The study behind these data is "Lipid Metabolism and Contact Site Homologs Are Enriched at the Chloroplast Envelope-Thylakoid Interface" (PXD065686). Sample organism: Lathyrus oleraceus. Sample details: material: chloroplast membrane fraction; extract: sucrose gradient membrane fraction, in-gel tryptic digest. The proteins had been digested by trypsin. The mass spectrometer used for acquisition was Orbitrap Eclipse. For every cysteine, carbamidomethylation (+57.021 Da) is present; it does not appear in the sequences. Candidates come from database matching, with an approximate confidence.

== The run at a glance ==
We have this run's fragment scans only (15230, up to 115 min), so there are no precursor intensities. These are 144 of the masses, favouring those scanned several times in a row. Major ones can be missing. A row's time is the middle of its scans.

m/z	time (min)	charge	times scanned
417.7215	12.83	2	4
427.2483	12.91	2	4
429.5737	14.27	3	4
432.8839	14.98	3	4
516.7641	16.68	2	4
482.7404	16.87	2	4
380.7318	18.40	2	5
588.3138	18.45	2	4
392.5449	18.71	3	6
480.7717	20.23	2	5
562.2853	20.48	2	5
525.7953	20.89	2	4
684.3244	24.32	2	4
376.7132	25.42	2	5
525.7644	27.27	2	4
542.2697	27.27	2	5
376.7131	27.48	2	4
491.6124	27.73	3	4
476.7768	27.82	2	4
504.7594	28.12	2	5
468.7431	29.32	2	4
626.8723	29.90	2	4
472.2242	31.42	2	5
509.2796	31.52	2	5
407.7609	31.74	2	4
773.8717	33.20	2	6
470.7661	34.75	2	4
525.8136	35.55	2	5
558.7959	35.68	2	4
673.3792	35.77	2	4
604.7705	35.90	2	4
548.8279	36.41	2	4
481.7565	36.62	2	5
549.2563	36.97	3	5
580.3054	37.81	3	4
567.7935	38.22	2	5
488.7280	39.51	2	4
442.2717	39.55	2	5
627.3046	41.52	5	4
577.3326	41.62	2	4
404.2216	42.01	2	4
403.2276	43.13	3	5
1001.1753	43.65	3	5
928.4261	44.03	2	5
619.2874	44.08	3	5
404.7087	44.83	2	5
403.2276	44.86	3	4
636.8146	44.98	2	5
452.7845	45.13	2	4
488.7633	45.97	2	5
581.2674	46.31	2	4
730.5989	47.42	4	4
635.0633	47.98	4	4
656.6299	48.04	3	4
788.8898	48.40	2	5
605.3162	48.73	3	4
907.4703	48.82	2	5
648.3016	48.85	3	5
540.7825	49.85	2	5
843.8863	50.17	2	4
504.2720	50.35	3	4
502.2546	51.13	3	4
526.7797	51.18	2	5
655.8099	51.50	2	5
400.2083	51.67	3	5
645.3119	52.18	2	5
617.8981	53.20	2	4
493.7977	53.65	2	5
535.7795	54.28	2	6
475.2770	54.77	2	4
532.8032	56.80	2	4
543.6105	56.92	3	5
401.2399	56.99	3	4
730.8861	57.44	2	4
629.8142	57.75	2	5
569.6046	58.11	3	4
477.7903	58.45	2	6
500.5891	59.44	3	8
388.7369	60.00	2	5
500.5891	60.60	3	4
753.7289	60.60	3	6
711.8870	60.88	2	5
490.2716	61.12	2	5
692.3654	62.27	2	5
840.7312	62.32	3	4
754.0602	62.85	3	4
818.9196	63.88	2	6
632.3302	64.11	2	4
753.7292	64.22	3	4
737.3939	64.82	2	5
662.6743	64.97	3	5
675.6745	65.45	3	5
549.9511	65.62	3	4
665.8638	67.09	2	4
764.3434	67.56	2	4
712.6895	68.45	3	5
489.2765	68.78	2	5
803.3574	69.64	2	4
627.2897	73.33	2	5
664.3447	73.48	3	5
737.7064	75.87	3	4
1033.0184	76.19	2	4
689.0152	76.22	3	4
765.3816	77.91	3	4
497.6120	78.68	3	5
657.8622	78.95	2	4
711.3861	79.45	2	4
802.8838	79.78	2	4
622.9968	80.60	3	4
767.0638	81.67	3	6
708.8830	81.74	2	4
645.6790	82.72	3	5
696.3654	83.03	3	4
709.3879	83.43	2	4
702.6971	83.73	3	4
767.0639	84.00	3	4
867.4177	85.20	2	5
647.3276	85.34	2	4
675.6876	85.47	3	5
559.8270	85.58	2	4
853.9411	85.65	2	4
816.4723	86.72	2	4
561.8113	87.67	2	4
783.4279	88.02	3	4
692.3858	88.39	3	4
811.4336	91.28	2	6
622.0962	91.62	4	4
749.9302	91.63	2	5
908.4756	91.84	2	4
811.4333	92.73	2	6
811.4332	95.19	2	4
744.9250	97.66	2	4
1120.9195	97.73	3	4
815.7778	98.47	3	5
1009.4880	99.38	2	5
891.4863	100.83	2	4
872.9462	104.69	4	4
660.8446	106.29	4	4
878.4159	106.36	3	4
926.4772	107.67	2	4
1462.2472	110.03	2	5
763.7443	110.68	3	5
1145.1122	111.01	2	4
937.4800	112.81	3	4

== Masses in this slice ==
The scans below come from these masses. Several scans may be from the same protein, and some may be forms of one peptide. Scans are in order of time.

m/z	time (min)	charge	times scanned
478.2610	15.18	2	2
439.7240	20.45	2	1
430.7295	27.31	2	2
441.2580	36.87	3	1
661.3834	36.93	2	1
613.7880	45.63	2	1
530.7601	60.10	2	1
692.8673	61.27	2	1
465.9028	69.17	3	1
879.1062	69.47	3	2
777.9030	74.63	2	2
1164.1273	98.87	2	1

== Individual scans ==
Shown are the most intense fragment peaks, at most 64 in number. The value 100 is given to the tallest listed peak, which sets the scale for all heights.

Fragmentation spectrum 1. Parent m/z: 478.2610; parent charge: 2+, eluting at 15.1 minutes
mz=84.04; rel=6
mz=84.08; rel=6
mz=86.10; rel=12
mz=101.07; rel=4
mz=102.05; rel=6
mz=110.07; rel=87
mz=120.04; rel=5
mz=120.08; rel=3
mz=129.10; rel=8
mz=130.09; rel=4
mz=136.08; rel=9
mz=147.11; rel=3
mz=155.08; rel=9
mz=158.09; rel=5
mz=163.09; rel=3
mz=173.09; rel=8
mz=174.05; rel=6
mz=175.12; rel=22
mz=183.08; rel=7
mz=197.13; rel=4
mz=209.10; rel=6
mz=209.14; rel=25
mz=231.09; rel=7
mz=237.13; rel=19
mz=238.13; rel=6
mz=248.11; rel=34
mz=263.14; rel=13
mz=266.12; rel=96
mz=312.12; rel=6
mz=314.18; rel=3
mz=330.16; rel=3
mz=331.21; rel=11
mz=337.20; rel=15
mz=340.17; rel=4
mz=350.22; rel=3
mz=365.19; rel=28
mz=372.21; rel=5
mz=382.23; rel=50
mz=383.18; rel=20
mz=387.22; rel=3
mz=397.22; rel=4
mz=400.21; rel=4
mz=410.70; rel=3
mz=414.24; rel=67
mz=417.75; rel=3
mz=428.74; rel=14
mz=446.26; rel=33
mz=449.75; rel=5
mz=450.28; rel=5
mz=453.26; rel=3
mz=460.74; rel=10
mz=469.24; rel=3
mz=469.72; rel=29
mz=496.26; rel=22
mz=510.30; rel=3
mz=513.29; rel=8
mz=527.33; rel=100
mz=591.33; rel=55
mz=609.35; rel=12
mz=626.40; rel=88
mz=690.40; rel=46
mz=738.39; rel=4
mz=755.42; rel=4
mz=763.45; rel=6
Interpretation: GAHVIM[Oxidation]GVR
Probability: 0.99
From: Short-chain dehydrogenase TIC 32, chloroplastic (TIC32, Q6RVV4)
Peak labels: 86.10 = L/I immonium, 101.07 = a_2, 110.07 = H immonium, 158.09 = y_1-NH3, 175.12 = y_1, 209.10 = internal AH, 209.14 = internal HV-CO, 237.13 = internal HV, 238.13 = a_3, 248.11 = b_3-H2O, 266.12 = b_3, 314.18 = y_3-NH3, 331.21 = y_3, 337.20 = a_4, 350.22 = internal HVI, 365.19 = b_4, 382.23 = y_7-CH4SO(2+), 414.24 = y_7(2+), 417.75 = y_8-CH4SO(2+), 446.26 = prec-CH4SO(2+), 449.75 = y_8(2+), 527.33 = y_5-CH4SO, 591.33 = y_5, 626.40 = y_6-CH4SO, 690.40 = y_6, 763.45 = y_7-CH4SO

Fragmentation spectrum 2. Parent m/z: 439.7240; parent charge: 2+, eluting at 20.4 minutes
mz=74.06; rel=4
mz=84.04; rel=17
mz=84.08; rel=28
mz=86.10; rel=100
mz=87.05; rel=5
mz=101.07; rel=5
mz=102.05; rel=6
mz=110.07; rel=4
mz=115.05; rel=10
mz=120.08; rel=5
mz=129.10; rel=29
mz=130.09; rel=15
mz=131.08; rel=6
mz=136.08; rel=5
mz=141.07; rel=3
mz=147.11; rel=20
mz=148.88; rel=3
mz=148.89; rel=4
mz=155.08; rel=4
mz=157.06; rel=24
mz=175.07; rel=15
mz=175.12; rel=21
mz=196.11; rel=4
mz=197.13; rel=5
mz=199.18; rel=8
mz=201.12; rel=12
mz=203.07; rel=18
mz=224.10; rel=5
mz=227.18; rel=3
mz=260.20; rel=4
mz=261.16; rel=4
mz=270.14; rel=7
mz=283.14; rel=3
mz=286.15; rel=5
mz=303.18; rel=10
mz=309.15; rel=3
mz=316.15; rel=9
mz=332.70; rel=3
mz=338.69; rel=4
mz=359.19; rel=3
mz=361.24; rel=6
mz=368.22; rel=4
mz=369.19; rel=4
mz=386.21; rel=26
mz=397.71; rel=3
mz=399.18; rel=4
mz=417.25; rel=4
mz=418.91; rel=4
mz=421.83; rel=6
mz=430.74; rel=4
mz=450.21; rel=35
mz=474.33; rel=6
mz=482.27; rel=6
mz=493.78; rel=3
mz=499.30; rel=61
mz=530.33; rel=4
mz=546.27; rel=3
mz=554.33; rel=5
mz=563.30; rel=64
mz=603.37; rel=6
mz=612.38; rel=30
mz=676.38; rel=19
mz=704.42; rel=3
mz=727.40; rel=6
Interpretation: SDILM[Oxidation]QR
Probability: 0.99
From: Protein PLASTID TRANSCRIPTIONALLY ACTIVE 14 (KIW84_014193, A0A9D5BM73)
Peak labels: 84.04 = Q-NH3 immonium, 86.10 = L/I immonium, 101.07 = Q immonium, 175.07 = a_2, 175.12 = y_1, 199.18 = internal IL-CO, 203.07 = b_2, 227.18 = internal IL, 286.15 = y_2-NH3, 303.18 = y_2, 316.15 = b_3, 338.69 = y_5(2+), 386.21 = y_3-CH4SO, 450.21 = y_3, 499.30 = y_4-CH4SO, 546.27 = y_4-NH3, 563.30 = y_4, 612.38 = y_5-CH4SO, 676.38 = y_5
Probably co-isolated: M[Oxidation]GKPGQTEITLK, 3+, precursor 440.24. Ions: 147.11 = y_1, 260.20 = y_2, 361.24 = y_3, 474.33 = y_4, 603.37 = y_5, 704.42 = y_6

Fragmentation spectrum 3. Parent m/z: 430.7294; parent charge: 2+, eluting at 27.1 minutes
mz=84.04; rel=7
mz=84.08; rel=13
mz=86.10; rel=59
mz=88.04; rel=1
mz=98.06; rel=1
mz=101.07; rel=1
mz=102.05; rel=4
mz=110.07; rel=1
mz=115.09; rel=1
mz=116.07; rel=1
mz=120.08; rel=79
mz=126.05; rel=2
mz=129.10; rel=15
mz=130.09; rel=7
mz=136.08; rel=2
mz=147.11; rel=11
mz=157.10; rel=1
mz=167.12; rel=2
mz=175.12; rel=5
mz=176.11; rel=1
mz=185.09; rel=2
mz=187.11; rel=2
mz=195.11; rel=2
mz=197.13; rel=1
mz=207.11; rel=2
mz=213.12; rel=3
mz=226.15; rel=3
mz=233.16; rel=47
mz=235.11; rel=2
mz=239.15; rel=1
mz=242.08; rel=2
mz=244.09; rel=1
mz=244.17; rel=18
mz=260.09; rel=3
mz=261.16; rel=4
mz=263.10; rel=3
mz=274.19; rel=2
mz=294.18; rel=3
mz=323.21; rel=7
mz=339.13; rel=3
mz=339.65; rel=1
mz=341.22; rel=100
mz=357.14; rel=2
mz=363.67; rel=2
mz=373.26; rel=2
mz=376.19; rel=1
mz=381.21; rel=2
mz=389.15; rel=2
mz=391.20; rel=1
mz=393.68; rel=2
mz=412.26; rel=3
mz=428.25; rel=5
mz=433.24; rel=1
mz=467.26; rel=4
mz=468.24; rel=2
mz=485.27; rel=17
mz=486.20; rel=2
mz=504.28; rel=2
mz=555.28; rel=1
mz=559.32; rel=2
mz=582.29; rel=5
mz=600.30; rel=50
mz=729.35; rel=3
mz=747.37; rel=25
Interpretation: LFDGSPPK
Probability: 0.99
From: Uncharacterized protein (KIW84_010002, A0A9D4YP09)
Peak labels: 84.08 = K-NH3 immonium, 86.10 = L/I immonium, 88.04 = D immonium, 120.08 = F immonium, 129.10 = y_1-H2O, 130.09 = y_1-NH3, 147.11 = y_1, 157.10 = internal SP-CO, 167.12 = internal PP-CO, 185.09 = internal SP, 195.11 = internal PP, 226.15 = y_2-H2O, 233.16 = a_2, 235.11 = internal FD-CO, 242.08 = internal DGS-H2O, 244.17 = y_2, 260.09 = internal DGS, 261.16 = b_2, 263.10 = internal FD, 323.21 = y_3-H2O, 341.22 = y_3, 357.14 = internal DGSP, 376.19 = b_3, 428.25 = y_4, 467.26 = y_5-H2O, 468.24 = y_5-NH3, 485.27 = y_5, 582.29 = y_6-H2O, 600.30 = y_6, 729.35 = y_7-H2O, 747.37 = y_7

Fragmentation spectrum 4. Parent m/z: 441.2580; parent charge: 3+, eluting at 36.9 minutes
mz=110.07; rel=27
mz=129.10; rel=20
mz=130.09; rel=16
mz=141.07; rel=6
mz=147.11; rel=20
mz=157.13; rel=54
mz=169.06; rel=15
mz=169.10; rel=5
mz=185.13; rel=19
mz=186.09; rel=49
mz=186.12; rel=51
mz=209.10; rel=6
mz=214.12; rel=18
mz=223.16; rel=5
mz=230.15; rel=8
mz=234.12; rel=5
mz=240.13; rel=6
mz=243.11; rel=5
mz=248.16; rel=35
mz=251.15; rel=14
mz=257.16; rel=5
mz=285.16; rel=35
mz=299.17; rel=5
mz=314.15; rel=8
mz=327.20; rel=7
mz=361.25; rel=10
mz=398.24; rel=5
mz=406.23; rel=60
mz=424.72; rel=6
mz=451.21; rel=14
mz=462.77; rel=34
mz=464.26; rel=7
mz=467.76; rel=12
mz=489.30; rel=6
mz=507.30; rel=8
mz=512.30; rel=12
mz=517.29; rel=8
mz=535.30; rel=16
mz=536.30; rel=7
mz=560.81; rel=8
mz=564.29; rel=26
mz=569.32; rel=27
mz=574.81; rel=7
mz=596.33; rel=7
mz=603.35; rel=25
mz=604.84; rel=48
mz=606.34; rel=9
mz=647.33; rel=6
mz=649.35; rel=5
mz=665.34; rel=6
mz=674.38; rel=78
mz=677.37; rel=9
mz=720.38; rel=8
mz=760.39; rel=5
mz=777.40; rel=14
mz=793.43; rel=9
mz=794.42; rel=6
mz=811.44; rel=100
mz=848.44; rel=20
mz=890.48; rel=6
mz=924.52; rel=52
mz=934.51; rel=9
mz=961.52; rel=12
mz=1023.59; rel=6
Interpretation: LANVLHANQLTK
Probability: 0.99
From: Short-chain dehydrogenase TIC 32, chloroplastic (TIC32, Q6RVV4)
Peak labels: 110.07 = H immonium, 129.10 = y_1-H2O, 130.09 = y_1-NH3, 147.11 = y_1, 157.13 = a_2, 185.13 = b_2, 186.09 = internal AN, 186.12 = internal NV-CO, 209.10 = internal HA, 214.12 = internal NV, 223.16 = internal LH-CO, 230.15 = y_2-H2O, 243.11 = internal NQ, 248.16 = y_2, 251.15 = internal LH, 285.16 = internal ANV, 299.17 = b_3, 314.15 = internal ANQ, 327.20 = internal NVL, 361.25 = y_3, 398.24 = b_4, 406.23 = y_7(2+), 451.21 = internal HANQ, 462.77 = y_8(2+), 464.26 = internal NVLH, 489.30 = y_4, 512.30 = y_9(2+), 560.81 = y_10-NH3(2+), 569.32 = y_10(2+), 596.33 = y_11-NH3(2+), 603.35 = y_5, 604.84 = y_11(2+), 674.38 = y_6, 793.43 = y_7-H2O, 794.42 = y_7-NH3, 811.44 = y_7, 924.52 = y_8, 961.52 = b_9, 1023.59 = y_9

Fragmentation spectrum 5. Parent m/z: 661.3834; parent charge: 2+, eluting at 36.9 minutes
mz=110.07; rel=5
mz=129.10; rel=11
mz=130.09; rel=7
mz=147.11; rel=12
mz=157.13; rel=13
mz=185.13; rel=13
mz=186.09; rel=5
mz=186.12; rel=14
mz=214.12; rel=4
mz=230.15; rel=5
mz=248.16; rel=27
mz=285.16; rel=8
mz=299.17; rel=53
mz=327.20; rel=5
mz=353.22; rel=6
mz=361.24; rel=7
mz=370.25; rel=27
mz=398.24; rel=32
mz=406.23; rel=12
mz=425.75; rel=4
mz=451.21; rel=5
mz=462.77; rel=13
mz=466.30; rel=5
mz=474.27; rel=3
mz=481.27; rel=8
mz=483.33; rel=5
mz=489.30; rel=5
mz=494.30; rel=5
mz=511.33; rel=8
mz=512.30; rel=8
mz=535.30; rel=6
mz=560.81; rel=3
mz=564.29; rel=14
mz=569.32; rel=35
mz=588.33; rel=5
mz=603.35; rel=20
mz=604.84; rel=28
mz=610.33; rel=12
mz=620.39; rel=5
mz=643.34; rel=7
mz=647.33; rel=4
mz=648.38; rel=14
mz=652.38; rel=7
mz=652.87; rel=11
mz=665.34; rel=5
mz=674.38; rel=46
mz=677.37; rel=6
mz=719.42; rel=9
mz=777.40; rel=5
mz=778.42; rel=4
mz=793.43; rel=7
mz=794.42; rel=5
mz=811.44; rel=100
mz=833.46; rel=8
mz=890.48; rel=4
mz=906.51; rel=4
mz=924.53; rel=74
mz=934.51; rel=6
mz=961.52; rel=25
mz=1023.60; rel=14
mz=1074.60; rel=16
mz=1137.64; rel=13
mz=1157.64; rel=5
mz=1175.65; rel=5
Same neutral mass as scan 4, in a different charge state and at about the same time. The peaks in common include that scan's y_7, y_7(2+), y_8, y_8(2+), y_9, y_9(2+), y_10(2+) and y_11(2+).
Interpretation: LANVLHANQLTK
Probability: 0.99
From: Short-chain dehydrogenase TIC 32, chloroplastic (TIC32, Q6RVV4)
Peak labels: 110.07 = H immonium, 129.10 = y_1-H2O, 130.09 = y_1-NH3, 147.11 = y_1, 157.13 = a_2, 185.13 = b_2, 186.09 = internal AN, 186.12 = internal NV-CO, 214.12 = internal NV, 230.15 = y_2-H2O, 248.16 = y_2, 285.16 = internal ANV, 299.17 = b_3, 327.20 = internal NVL, 361.24 = y_3, 370.25 = a_4, 398.24 = b_4, 406.23 = y_7(2+), 451.21 = internal HANQ, 462.77 = y_8(2+), 481.27 = b_9(2+), 483.33 = a_5, 489.30 = y_4, 494.30 = b_5-NH3, 511.33 = b_5, 512.30 = y_9(2+), 560.81 = y_10-NH3(2+), 569.32 = y_10(2+), 588.33 = b_11(2+), 603.35 = y_5, 604.84 = y_11(2+), 620.39 = a_6, 648.38 = b_6, 652.38 = prec-H2O(2+), 652.87 = prec-NH3(2+), 674.38 = y_6, 719.42 = b_7, 793.43 = y_7-H2O, 794.42 = y_7-NH3, 811.44 = y_7, 833.46 = b_8, 906.51 = y_8-H2O, 924.53 = y_8, 961.52 = b_9, 1023.60 = y_9, 1074.60 = b_10, 1137.64 = y_10, 1157.64 = b_11-H2O, 1175.65 = b_11

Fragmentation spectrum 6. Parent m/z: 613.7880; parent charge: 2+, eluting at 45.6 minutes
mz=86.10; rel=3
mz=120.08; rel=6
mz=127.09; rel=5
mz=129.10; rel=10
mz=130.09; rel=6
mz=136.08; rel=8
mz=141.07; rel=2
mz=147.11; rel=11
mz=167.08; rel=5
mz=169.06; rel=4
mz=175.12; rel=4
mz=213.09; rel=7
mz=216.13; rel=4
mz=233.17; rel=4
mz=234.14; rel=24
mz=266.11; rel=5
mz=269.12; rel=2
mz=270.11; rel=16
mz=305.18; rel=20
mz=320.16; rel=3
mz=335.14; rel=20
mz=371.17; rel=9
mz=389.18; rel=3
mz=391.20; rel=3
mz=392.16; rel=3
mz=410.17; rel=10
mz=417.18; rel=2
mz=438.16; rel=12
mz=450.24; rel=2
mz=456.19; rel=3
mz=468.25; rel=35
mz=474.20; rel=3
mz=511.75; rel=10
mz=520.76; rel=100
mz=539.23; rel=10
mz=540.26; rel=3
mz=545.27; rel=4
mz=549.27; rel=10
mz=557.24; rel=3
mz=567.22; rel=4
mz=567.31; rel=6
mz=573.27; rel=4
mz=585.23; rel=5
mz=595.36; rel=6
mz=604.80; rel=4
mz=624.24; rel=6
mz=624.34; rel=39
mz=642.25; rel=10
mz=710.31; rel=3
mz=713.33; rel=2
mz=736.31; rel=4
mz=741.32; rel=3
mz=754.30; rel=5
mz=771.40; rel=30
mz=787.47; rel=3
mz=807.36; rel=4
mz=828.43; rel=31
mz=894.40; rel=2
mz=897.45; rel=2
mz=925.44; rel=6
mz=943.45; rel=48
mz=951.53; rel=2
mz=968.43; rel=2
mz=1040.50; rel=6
Interpretation: EGPN[Deamidated]GFGVYASK
Probability: 0.99
From: Protein PLASTID TRANSCRIPTIONALLY ACTIVE 14 (KIW84_014193, A0A9D5BM73)
Peak labels: 120.08 = F immonium, 129.10 = y_1-H2O, 130.09 = y_1-NH3, 136.08 = Y immonium, 147.11 = y_1, 169.06 = b_2-H2O, 213.09 = internal PN[Deamidated], 216.13 = y_2-H2O, 234.14 = y_2, 266.11 = b_3-H2O, 270.11 = internal GPN[Deamidated], 305.18 = y_3, 320.16 = internal GVY, 391.20 = internal GVYA, 417.18 = internal PN[Deamidated]GF, 438.16 = b_5-H2O, 450.24 = y_4-H2O, 468.25 = y_4, 474.20 = internal PN[Deamidated]GFG, 511.75 = y_10-H2O(2+), 520.76 = y_10(2+), 540.26 = y_11-H2O(2+), 549.27 = y_11(2+), 567.31 = y_5, 573.27 = internal PN[Deamidated]GFGV, 585.23 = b_6-H2O, 624.34 = y_6, 642.25 = b_7-H2O, 741.32 = b_8-H2O, 771.40 = y_7, 828.43 = y_8, 925.44 = y_9-H2O, 943.45 = y_9, 1040.50 = y_10

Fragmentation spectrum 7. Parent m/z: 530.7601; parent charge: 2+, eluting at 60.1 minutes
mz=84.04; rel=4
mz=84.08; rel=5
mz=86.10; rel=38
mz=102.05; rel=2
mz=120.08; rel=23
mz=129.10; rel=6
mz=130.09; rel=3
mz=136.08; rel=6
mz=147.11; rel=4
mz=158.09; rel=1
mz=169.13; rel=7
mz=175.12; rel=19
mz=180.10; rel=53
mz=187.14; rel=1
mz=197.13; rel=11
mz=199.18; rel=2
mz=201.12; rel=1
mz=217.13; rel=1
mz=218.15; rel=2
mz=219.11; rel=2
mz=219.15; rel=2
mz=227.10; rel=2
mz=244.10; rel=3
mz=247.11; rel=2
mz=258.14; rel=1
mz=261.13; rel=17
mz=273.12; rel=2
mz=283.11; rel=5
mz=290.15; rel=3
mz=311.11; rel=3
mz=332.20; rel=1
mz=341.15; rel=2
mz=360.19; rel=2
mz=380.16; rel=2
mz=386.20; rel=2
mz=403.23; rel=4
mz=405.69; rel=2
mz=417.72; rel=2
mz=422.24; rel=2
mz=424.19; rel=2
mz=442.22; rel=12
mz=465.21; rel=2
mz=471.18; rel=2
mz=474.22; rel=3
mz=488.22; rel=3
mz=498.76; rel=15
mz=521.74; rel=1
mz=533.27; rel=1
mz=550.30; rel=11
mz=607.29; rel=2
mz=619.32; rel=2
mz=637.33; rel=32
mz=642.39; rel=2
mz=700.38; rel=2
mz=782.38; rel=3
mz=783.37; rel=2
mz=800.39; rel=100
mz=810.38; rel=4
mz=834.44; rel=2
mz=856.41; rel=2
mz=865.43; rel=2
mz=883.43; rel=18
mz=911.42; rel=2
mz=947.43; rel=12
Interpretation: IM[Oxidation]YSFLDR
Probability: 0.99
From: Large ribosomal subunit protein uL5c (KIW84_033537, A0A9D4XXV9)
Peak labels: 86.10 = L/I immonium, 120.08 = F immonium, 136.08 = Y immonium, 158.09 = y_1-NH3, 175.12 = y_1, 197.13 = b_2-CH4SO, 261.13 = b_2, 273.12 = y_2-NH3, 283.11 = internal M[Oxidation]Y-CO, 290.15 = y_2, 311.11 = internal M[Oxidation]Y, 360.19 = b_3-CH4SO, 386.20 = y_3-NH3, 403.23 = y_3, 424.19 = b_3, 442.22 = y_7-CH4SO(2+), 465.21 = y_7-H2O(2+), 474.22 = y_7(2+), 498.76 = prec-CH4SO(2+), 533.27 = y_4-NH3, 550.30 = y_4, 619.32 = y_5-H2O, 637.33 = y_5, 782.38 = y_6-H2O, 783.37 = y_6-NH3, 800.39 = y_6, 883.43 = y_7-CH4SO, 947.43 = y_7

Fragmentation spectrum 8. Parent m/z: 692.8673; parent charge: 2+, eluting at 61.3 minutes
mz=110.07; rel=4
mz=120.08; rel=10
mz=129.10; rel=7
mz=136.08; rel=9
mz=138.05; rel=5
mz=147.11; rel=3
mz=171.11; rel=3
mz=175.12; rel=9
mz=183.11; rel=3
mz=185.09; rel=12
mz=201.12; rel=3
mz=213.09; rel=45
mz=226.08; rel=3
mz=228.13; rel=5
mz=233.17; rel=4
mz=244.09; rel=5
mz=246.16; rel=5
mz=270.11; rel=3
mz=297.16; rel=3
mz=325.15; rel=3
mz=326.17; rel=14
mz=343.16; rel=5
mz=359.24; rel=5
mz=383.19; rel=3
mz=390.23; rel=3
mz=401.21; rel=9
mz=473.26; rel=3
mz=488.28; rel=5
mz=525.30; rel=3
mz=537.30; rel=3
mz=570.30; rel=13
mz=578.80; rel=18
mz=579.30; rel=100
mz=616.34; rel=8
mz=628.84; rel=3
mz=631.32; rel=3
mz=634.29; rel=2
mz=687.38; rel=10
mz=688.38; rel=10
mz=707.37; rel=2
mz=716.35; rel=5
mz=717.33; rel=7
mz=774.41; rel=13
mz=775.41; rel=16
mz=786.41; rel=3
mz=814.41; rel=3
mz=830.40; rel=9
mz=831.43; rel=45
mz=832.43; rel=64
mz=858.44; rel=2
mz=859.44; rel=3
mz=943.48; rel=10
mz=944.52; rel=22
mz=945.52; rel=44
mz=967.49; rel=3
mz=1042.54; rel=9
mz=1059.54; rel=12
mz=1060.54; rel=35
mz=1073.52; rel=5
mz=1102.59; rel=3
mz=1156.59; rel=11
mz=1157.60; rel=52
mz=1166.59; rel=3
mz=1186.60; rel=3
Interpretation: none found
Seems to contain ions of: AGVPDLGSAQELAR, 2+, precursor 692.37. Ions: 175.12 = y_1, 228.13 = b_3, 246.16 = y_2, 359.24 = y_3, 488.28 = y_4, 616.34 = y_5, 687.38 = y_6, 774.41 = y_7, 831.43 = y_8, 944.52 = y_9, 1059.54 = y_10, 1156.59 = y_11

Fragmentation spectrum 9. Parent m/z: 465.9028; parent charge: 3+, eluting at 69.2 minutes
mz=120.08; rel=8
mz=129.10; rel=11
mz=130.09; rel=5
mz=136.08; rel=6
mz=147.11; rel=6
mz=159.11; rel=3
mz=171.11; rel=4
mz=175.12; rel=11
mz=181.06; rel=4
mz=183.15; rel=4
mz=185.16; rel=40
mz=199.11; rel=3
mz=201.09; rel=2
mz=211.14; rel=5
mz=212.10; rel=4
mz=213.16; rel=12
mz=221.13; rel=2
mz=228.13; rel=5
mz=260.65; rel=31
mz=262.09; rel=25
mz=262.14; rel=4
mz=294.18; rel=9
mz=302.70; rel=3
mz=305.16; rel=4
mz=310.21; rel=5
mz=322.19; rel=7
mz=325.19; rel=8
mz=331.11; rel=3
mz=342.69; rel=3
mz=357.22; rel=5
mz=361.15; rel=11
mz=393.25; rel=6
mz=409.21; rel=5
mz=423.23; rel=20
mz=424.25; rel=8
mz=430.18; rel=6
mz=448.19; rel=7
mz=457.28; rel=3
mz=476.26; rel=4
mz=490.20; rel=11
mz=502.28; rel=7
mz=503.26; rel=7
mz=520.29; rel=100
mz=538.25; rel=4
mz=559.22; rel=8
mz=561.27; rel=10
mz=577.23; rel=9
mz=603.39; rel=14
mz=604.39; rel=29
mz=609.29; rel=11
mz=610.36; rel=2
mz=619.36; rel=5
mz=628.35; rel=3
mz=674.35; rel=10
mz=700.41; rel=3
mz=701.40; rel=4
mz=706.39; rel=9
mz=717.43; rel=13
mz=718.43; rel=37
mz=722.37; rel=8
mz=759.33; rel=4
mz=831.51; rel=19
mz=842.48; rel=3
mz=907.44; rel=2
Interpretation: NM[Oxidation]VESLSVPTFR
Probability: 0.99
From: Dihydrolipoamide acetyltransferase component of pyruvate dehydrogenase complex (KIW84_066128, A0A9D4WGX6)
Peak labels: 120.08 = F immonium, 171.11 = internal PT-CO, 175.12 = y_1, 199.11 = internal PT, 260.65 = y_4(2+), 262.09 = b_2, 305.16 = y_2-NH3, 322.19 = y_2, 361.15 = b_3, 423.23 = y_3, 490.20 = b_4, 502.28 = y_4-H2O, 503.26 = y_4-NH3, 520.29 = y_4, 559.22 = b_5-H2O, 577.23 = b_5, 619.36 = y_5, 706.39 = y_6, 759.33 = b_7-H2O
Probably co-isolated: KGM[Oxidation]DLLLAEFDK, 3+, precursor 465.91. Ions: 147.11 = y_1, 262.14 = y_2, 409.21 = y_3, 448.19 = b_4, 538.25 = y_4, 561.27 = b_5, 609.29 = y_5, 674.35 = b_6, 722.37 = y_6

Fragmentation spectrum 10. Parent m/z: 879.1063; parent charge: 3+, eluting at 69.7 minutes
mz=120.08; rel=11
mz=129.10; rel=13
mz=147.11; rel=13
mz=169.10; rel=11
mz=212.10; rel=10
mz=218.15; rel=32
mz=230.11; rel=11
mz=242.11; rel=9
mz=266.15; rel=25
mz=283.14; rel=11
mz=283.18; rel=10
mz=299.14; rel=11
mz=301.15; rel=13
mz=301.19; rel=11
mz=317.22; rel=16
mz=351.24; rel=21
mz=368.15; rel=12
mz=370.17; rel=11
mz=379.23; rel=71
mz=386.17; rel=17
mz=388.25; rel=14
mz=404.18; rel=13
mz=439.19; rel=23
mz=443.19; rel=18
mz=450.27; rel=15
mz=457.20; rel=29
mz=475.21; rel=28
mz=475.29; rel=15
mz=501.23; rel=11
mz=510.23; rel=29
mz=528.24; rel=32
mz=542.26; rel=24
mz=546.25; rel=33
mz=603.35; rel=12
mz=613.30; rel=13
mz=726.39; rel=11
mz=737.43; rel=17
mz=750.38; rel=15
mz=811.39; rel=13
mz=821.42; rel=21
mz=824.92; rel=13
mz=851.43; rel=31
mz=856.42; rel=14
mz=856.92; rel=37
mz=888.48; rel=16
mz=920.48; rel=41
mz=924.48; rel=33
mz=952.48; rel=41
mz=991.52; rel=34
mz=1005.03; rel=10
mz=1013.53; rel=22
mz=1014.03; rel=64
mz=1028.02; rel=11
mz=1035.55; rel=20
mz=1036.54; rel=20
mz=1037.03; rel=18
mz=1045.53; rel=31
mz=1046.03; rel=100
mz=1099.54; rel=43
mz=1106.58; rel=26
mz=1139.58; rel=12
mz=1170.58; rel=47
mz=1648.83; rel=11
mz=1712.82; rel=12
Interpretation: AASSSAAPPALPGSSNVAFTTM[Oxidation]QSAVAK
Probability: 0.99
From: Dihydrolipoamide acetyltransferase component of pyruvate dehydrogenase complex (KIW84_066128, A0A9D4WGX6)
Peak labels: 120.08 = F immonium, 129.10 = y_1-H2O, 147.11 = y_1, 169.10 = internal AP, 212.10 = b_3-H2O, 218.15 = y_2, 230.11 = b_3, 242.11 = internal PGS, 266.15 = internal APP, 283.14 = internal SNV-H2O, 299.14 = b_4-H2O, 301.15 = internal SNV, 317.22 = y_3, 379.23 = internal PPAL, 386.17 = b_5-H2O, 388.25 = y_4, 404.18 = b_5, 443.19 = internal PGSSN, 457.20 = b_6-H2O, 475.21 = b_6, 475.29 = y_5, 528.24 = b_7-H2O, 542.26 = internal PGSSNV, 546.25 = b_7, 603.35 = y_6, 750.38 = y_7, 811.39 = b_10, 851.43 = y_8, 856.42 = y_17(2+), 888.48 = y_9-CH4SO, 924.48 = b_11, 952.48 = y_9, 1013.53 = y_21-CH4SO(2+), 1035.55 = y_10-CH4SO, 1036.54 = y_10-CH4SO M+1, 1045.53 = y_21(2+), 1099.54 = y_10, 1106.58 = y_11-CH4SO, 1170.58 = y_11

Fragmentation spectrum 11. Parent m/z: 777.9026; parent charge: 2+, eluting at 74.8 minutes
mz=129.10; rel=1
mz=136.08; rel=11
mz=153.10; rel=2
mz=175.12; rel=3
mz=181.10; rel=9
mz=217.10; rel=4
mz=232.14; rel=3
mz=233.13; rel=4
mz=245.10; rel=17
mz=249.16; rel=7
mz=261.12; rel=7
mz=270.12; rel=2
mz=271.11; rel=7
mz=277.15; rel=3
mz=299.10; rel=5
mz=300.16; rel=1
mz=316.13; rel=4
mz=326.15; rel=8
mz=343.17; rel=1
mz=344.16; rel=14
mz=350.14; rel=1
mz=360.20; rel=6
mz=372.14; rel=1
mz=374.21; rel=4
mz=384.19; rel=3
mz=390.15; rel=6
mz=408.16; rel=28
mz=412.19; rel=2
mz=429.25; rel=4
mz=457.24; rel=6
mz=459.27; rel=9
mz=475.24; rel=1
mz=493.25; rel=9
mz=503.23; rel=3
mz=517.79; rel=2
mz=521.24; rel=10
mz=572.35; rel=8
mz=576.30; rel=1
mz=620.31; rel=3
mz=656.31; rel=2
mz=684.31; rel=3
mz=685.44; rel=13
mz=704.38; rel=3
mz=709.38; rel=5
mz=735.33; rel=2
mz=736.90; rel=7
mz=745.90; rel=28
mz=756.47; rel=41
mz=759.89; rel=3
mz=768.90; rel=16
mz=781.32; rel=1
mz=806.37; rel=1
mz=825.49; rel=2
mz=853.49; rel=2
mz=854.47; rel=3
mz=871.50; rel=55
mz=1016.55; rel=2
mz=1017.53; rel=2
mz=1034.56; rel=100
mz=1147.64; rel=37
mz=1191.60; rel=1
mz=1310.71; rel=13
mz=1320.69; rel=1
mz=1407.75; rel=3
Interpretation: unidentified

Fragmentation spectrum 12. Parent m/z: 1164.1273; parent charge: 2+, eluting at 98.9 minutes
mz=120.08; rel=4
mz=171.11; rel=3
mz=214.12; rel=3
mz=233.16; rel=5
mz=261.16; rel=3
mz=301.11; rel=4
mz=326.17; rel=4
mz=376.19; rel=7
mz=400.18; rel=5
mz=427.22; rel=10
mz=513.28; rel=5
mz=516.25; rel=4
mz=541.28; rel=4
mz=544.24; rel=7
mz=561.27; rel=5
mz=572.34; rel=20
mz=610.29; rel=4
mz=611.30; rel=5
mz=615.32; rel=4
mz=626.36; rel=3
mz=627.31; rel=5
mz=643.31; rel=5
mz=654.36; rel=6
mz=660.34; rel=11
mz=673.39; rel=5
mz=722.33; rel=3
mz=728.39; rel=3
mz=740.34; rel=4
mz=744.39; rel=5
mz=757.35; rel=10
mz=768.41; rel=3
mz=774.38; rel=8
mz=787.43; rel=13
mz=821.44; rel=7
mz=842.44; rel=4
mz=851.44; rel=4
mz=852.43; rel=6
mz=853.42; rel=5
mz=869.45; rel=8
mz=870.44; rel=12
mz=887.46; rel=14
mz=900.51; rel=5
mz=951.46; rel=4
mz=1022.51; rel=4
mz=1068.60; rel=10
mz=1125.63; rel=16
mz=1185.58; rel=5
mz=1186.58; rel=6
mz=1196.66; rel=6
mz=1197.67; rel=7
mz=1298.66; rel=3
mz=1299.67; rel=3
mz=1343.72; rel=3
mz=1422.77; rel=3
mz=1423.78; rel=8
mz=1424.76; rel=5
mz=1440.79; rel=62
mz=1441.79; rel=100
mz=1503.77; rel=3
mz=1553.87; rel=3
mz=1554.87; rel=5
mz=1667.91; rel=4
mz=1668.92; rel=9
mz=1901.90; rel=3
Interpretation: FLDANVNIPFAGPAINTPSLQK
Probability: 0.99
From: NADP-dependent oxidoreductase domain-containing protein (KIW84_057180, A0A9D4X0A7)
Peak labels: 120.08 = F immonium, 214.12 = internal NV, 233.16 = a_2, 261.16 = b_2, 301.11 = internal DAN, 376.19 = b_3, 400.18 = internal DANV, 541.28 = internal PFAGPA, 544.24 = b_5-NH3, 561.27 = b_5, 572.34 = y_5, 643.31 = b_6-NH3, 660.34 = b_6, 673.39 = y_6, 757.35 = b_7-NH3, 774.38 = b_7, 787.43 = y_7, 869.45 = b_8-H2O, 870.44 = b_8-NH3, 887.46 = b_8, 900.51 = y_8, 1068.60 = y_10, 1125.63 = y_11, 1185.58 = b_11-NH3, 1186.58 = b_11-NH3 M+1, 1196.66 = y_12, 1197.67 = y_12 M+1, 1343.72 = y_13, 1422.77 = y_14-H2O, 1440.79 = y_14, 1441.79 = y_14 M+1, 1553.87 = y_15, 1554.87 = y_15 M+1, 1667.91 = y_16

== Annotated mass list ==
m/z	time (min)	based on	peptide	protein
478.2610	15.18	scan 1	GAHVIM[Oxidation]GVR	TIC32
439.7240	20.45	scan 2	SDILM[Oxidation]QR	Protein PLASTID TRANSCRIPTIONALLY ACTIVE 14 (A0A9D5BM73)
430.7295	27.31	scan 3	LFDGSPPK	Uncharacterized protein (A0A9D4YP09)
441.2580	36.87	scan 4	LANVLHANQLTK	TIC32
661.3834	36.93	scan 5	LANVLHANQLTK	TIC32
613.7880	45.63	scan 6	EGPN[Deamidated]GFGVYASK	Protein PLASTID TRANSCRIPTIONALLY ACTIVE 14 (A0A9D5BM73)
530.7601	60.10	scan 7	IM[Oxidation]YSFLDR	Large ribosomal subunit protein uL5c (A0A9D4XXV9)
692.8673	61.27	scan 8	unlabelled	-
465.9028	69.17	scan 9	NM[Oxidation]VESLSVPTFR	Dihydrolipoamide acetyltransferase component of pyruvate dehydrogenase complex (A0A9D4WGX6)
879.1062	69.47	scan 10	AASSSAAPPALPGSSNVAFTTM[Oxidation]QSAVAK	Dihydrolipoamide acetyltransferase component of pyruvate dehydrogenase complex (A0A9D4WGX6)
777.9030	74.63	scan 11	unlabelled	-
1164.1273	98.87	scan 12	FLDANVNIPFAGPAINTPSLQK	NADP-dependent oxidoreductase domain-containing protein (A0A9D4X0A7)

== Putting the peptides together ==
- Scans 1, 4 and 5: 2 peptides of Short-chain dehydrogenase TIC 32, chloroplastic (TIC32, Q6RVV4). These scans cover residues 54-62 and 204-215 of its 316 residues.
- Scans 2 and 6: 2 peptides of Protein PLASTID TRANSCRIPTIONALLY ACTIVE 14 (KIW84_014193, A0A9D5BM73). These scans cover residues 95-106 and 328-334 of its 482 residues.
- Scans 9 and 10: 2 peptides of Dihydrolipoamide acetyltransferase component of pyruvate dehydrogenase complex (KIW84_066128, A0A9D4WGX6). These scans cover residues 248-287 of its 482 residues.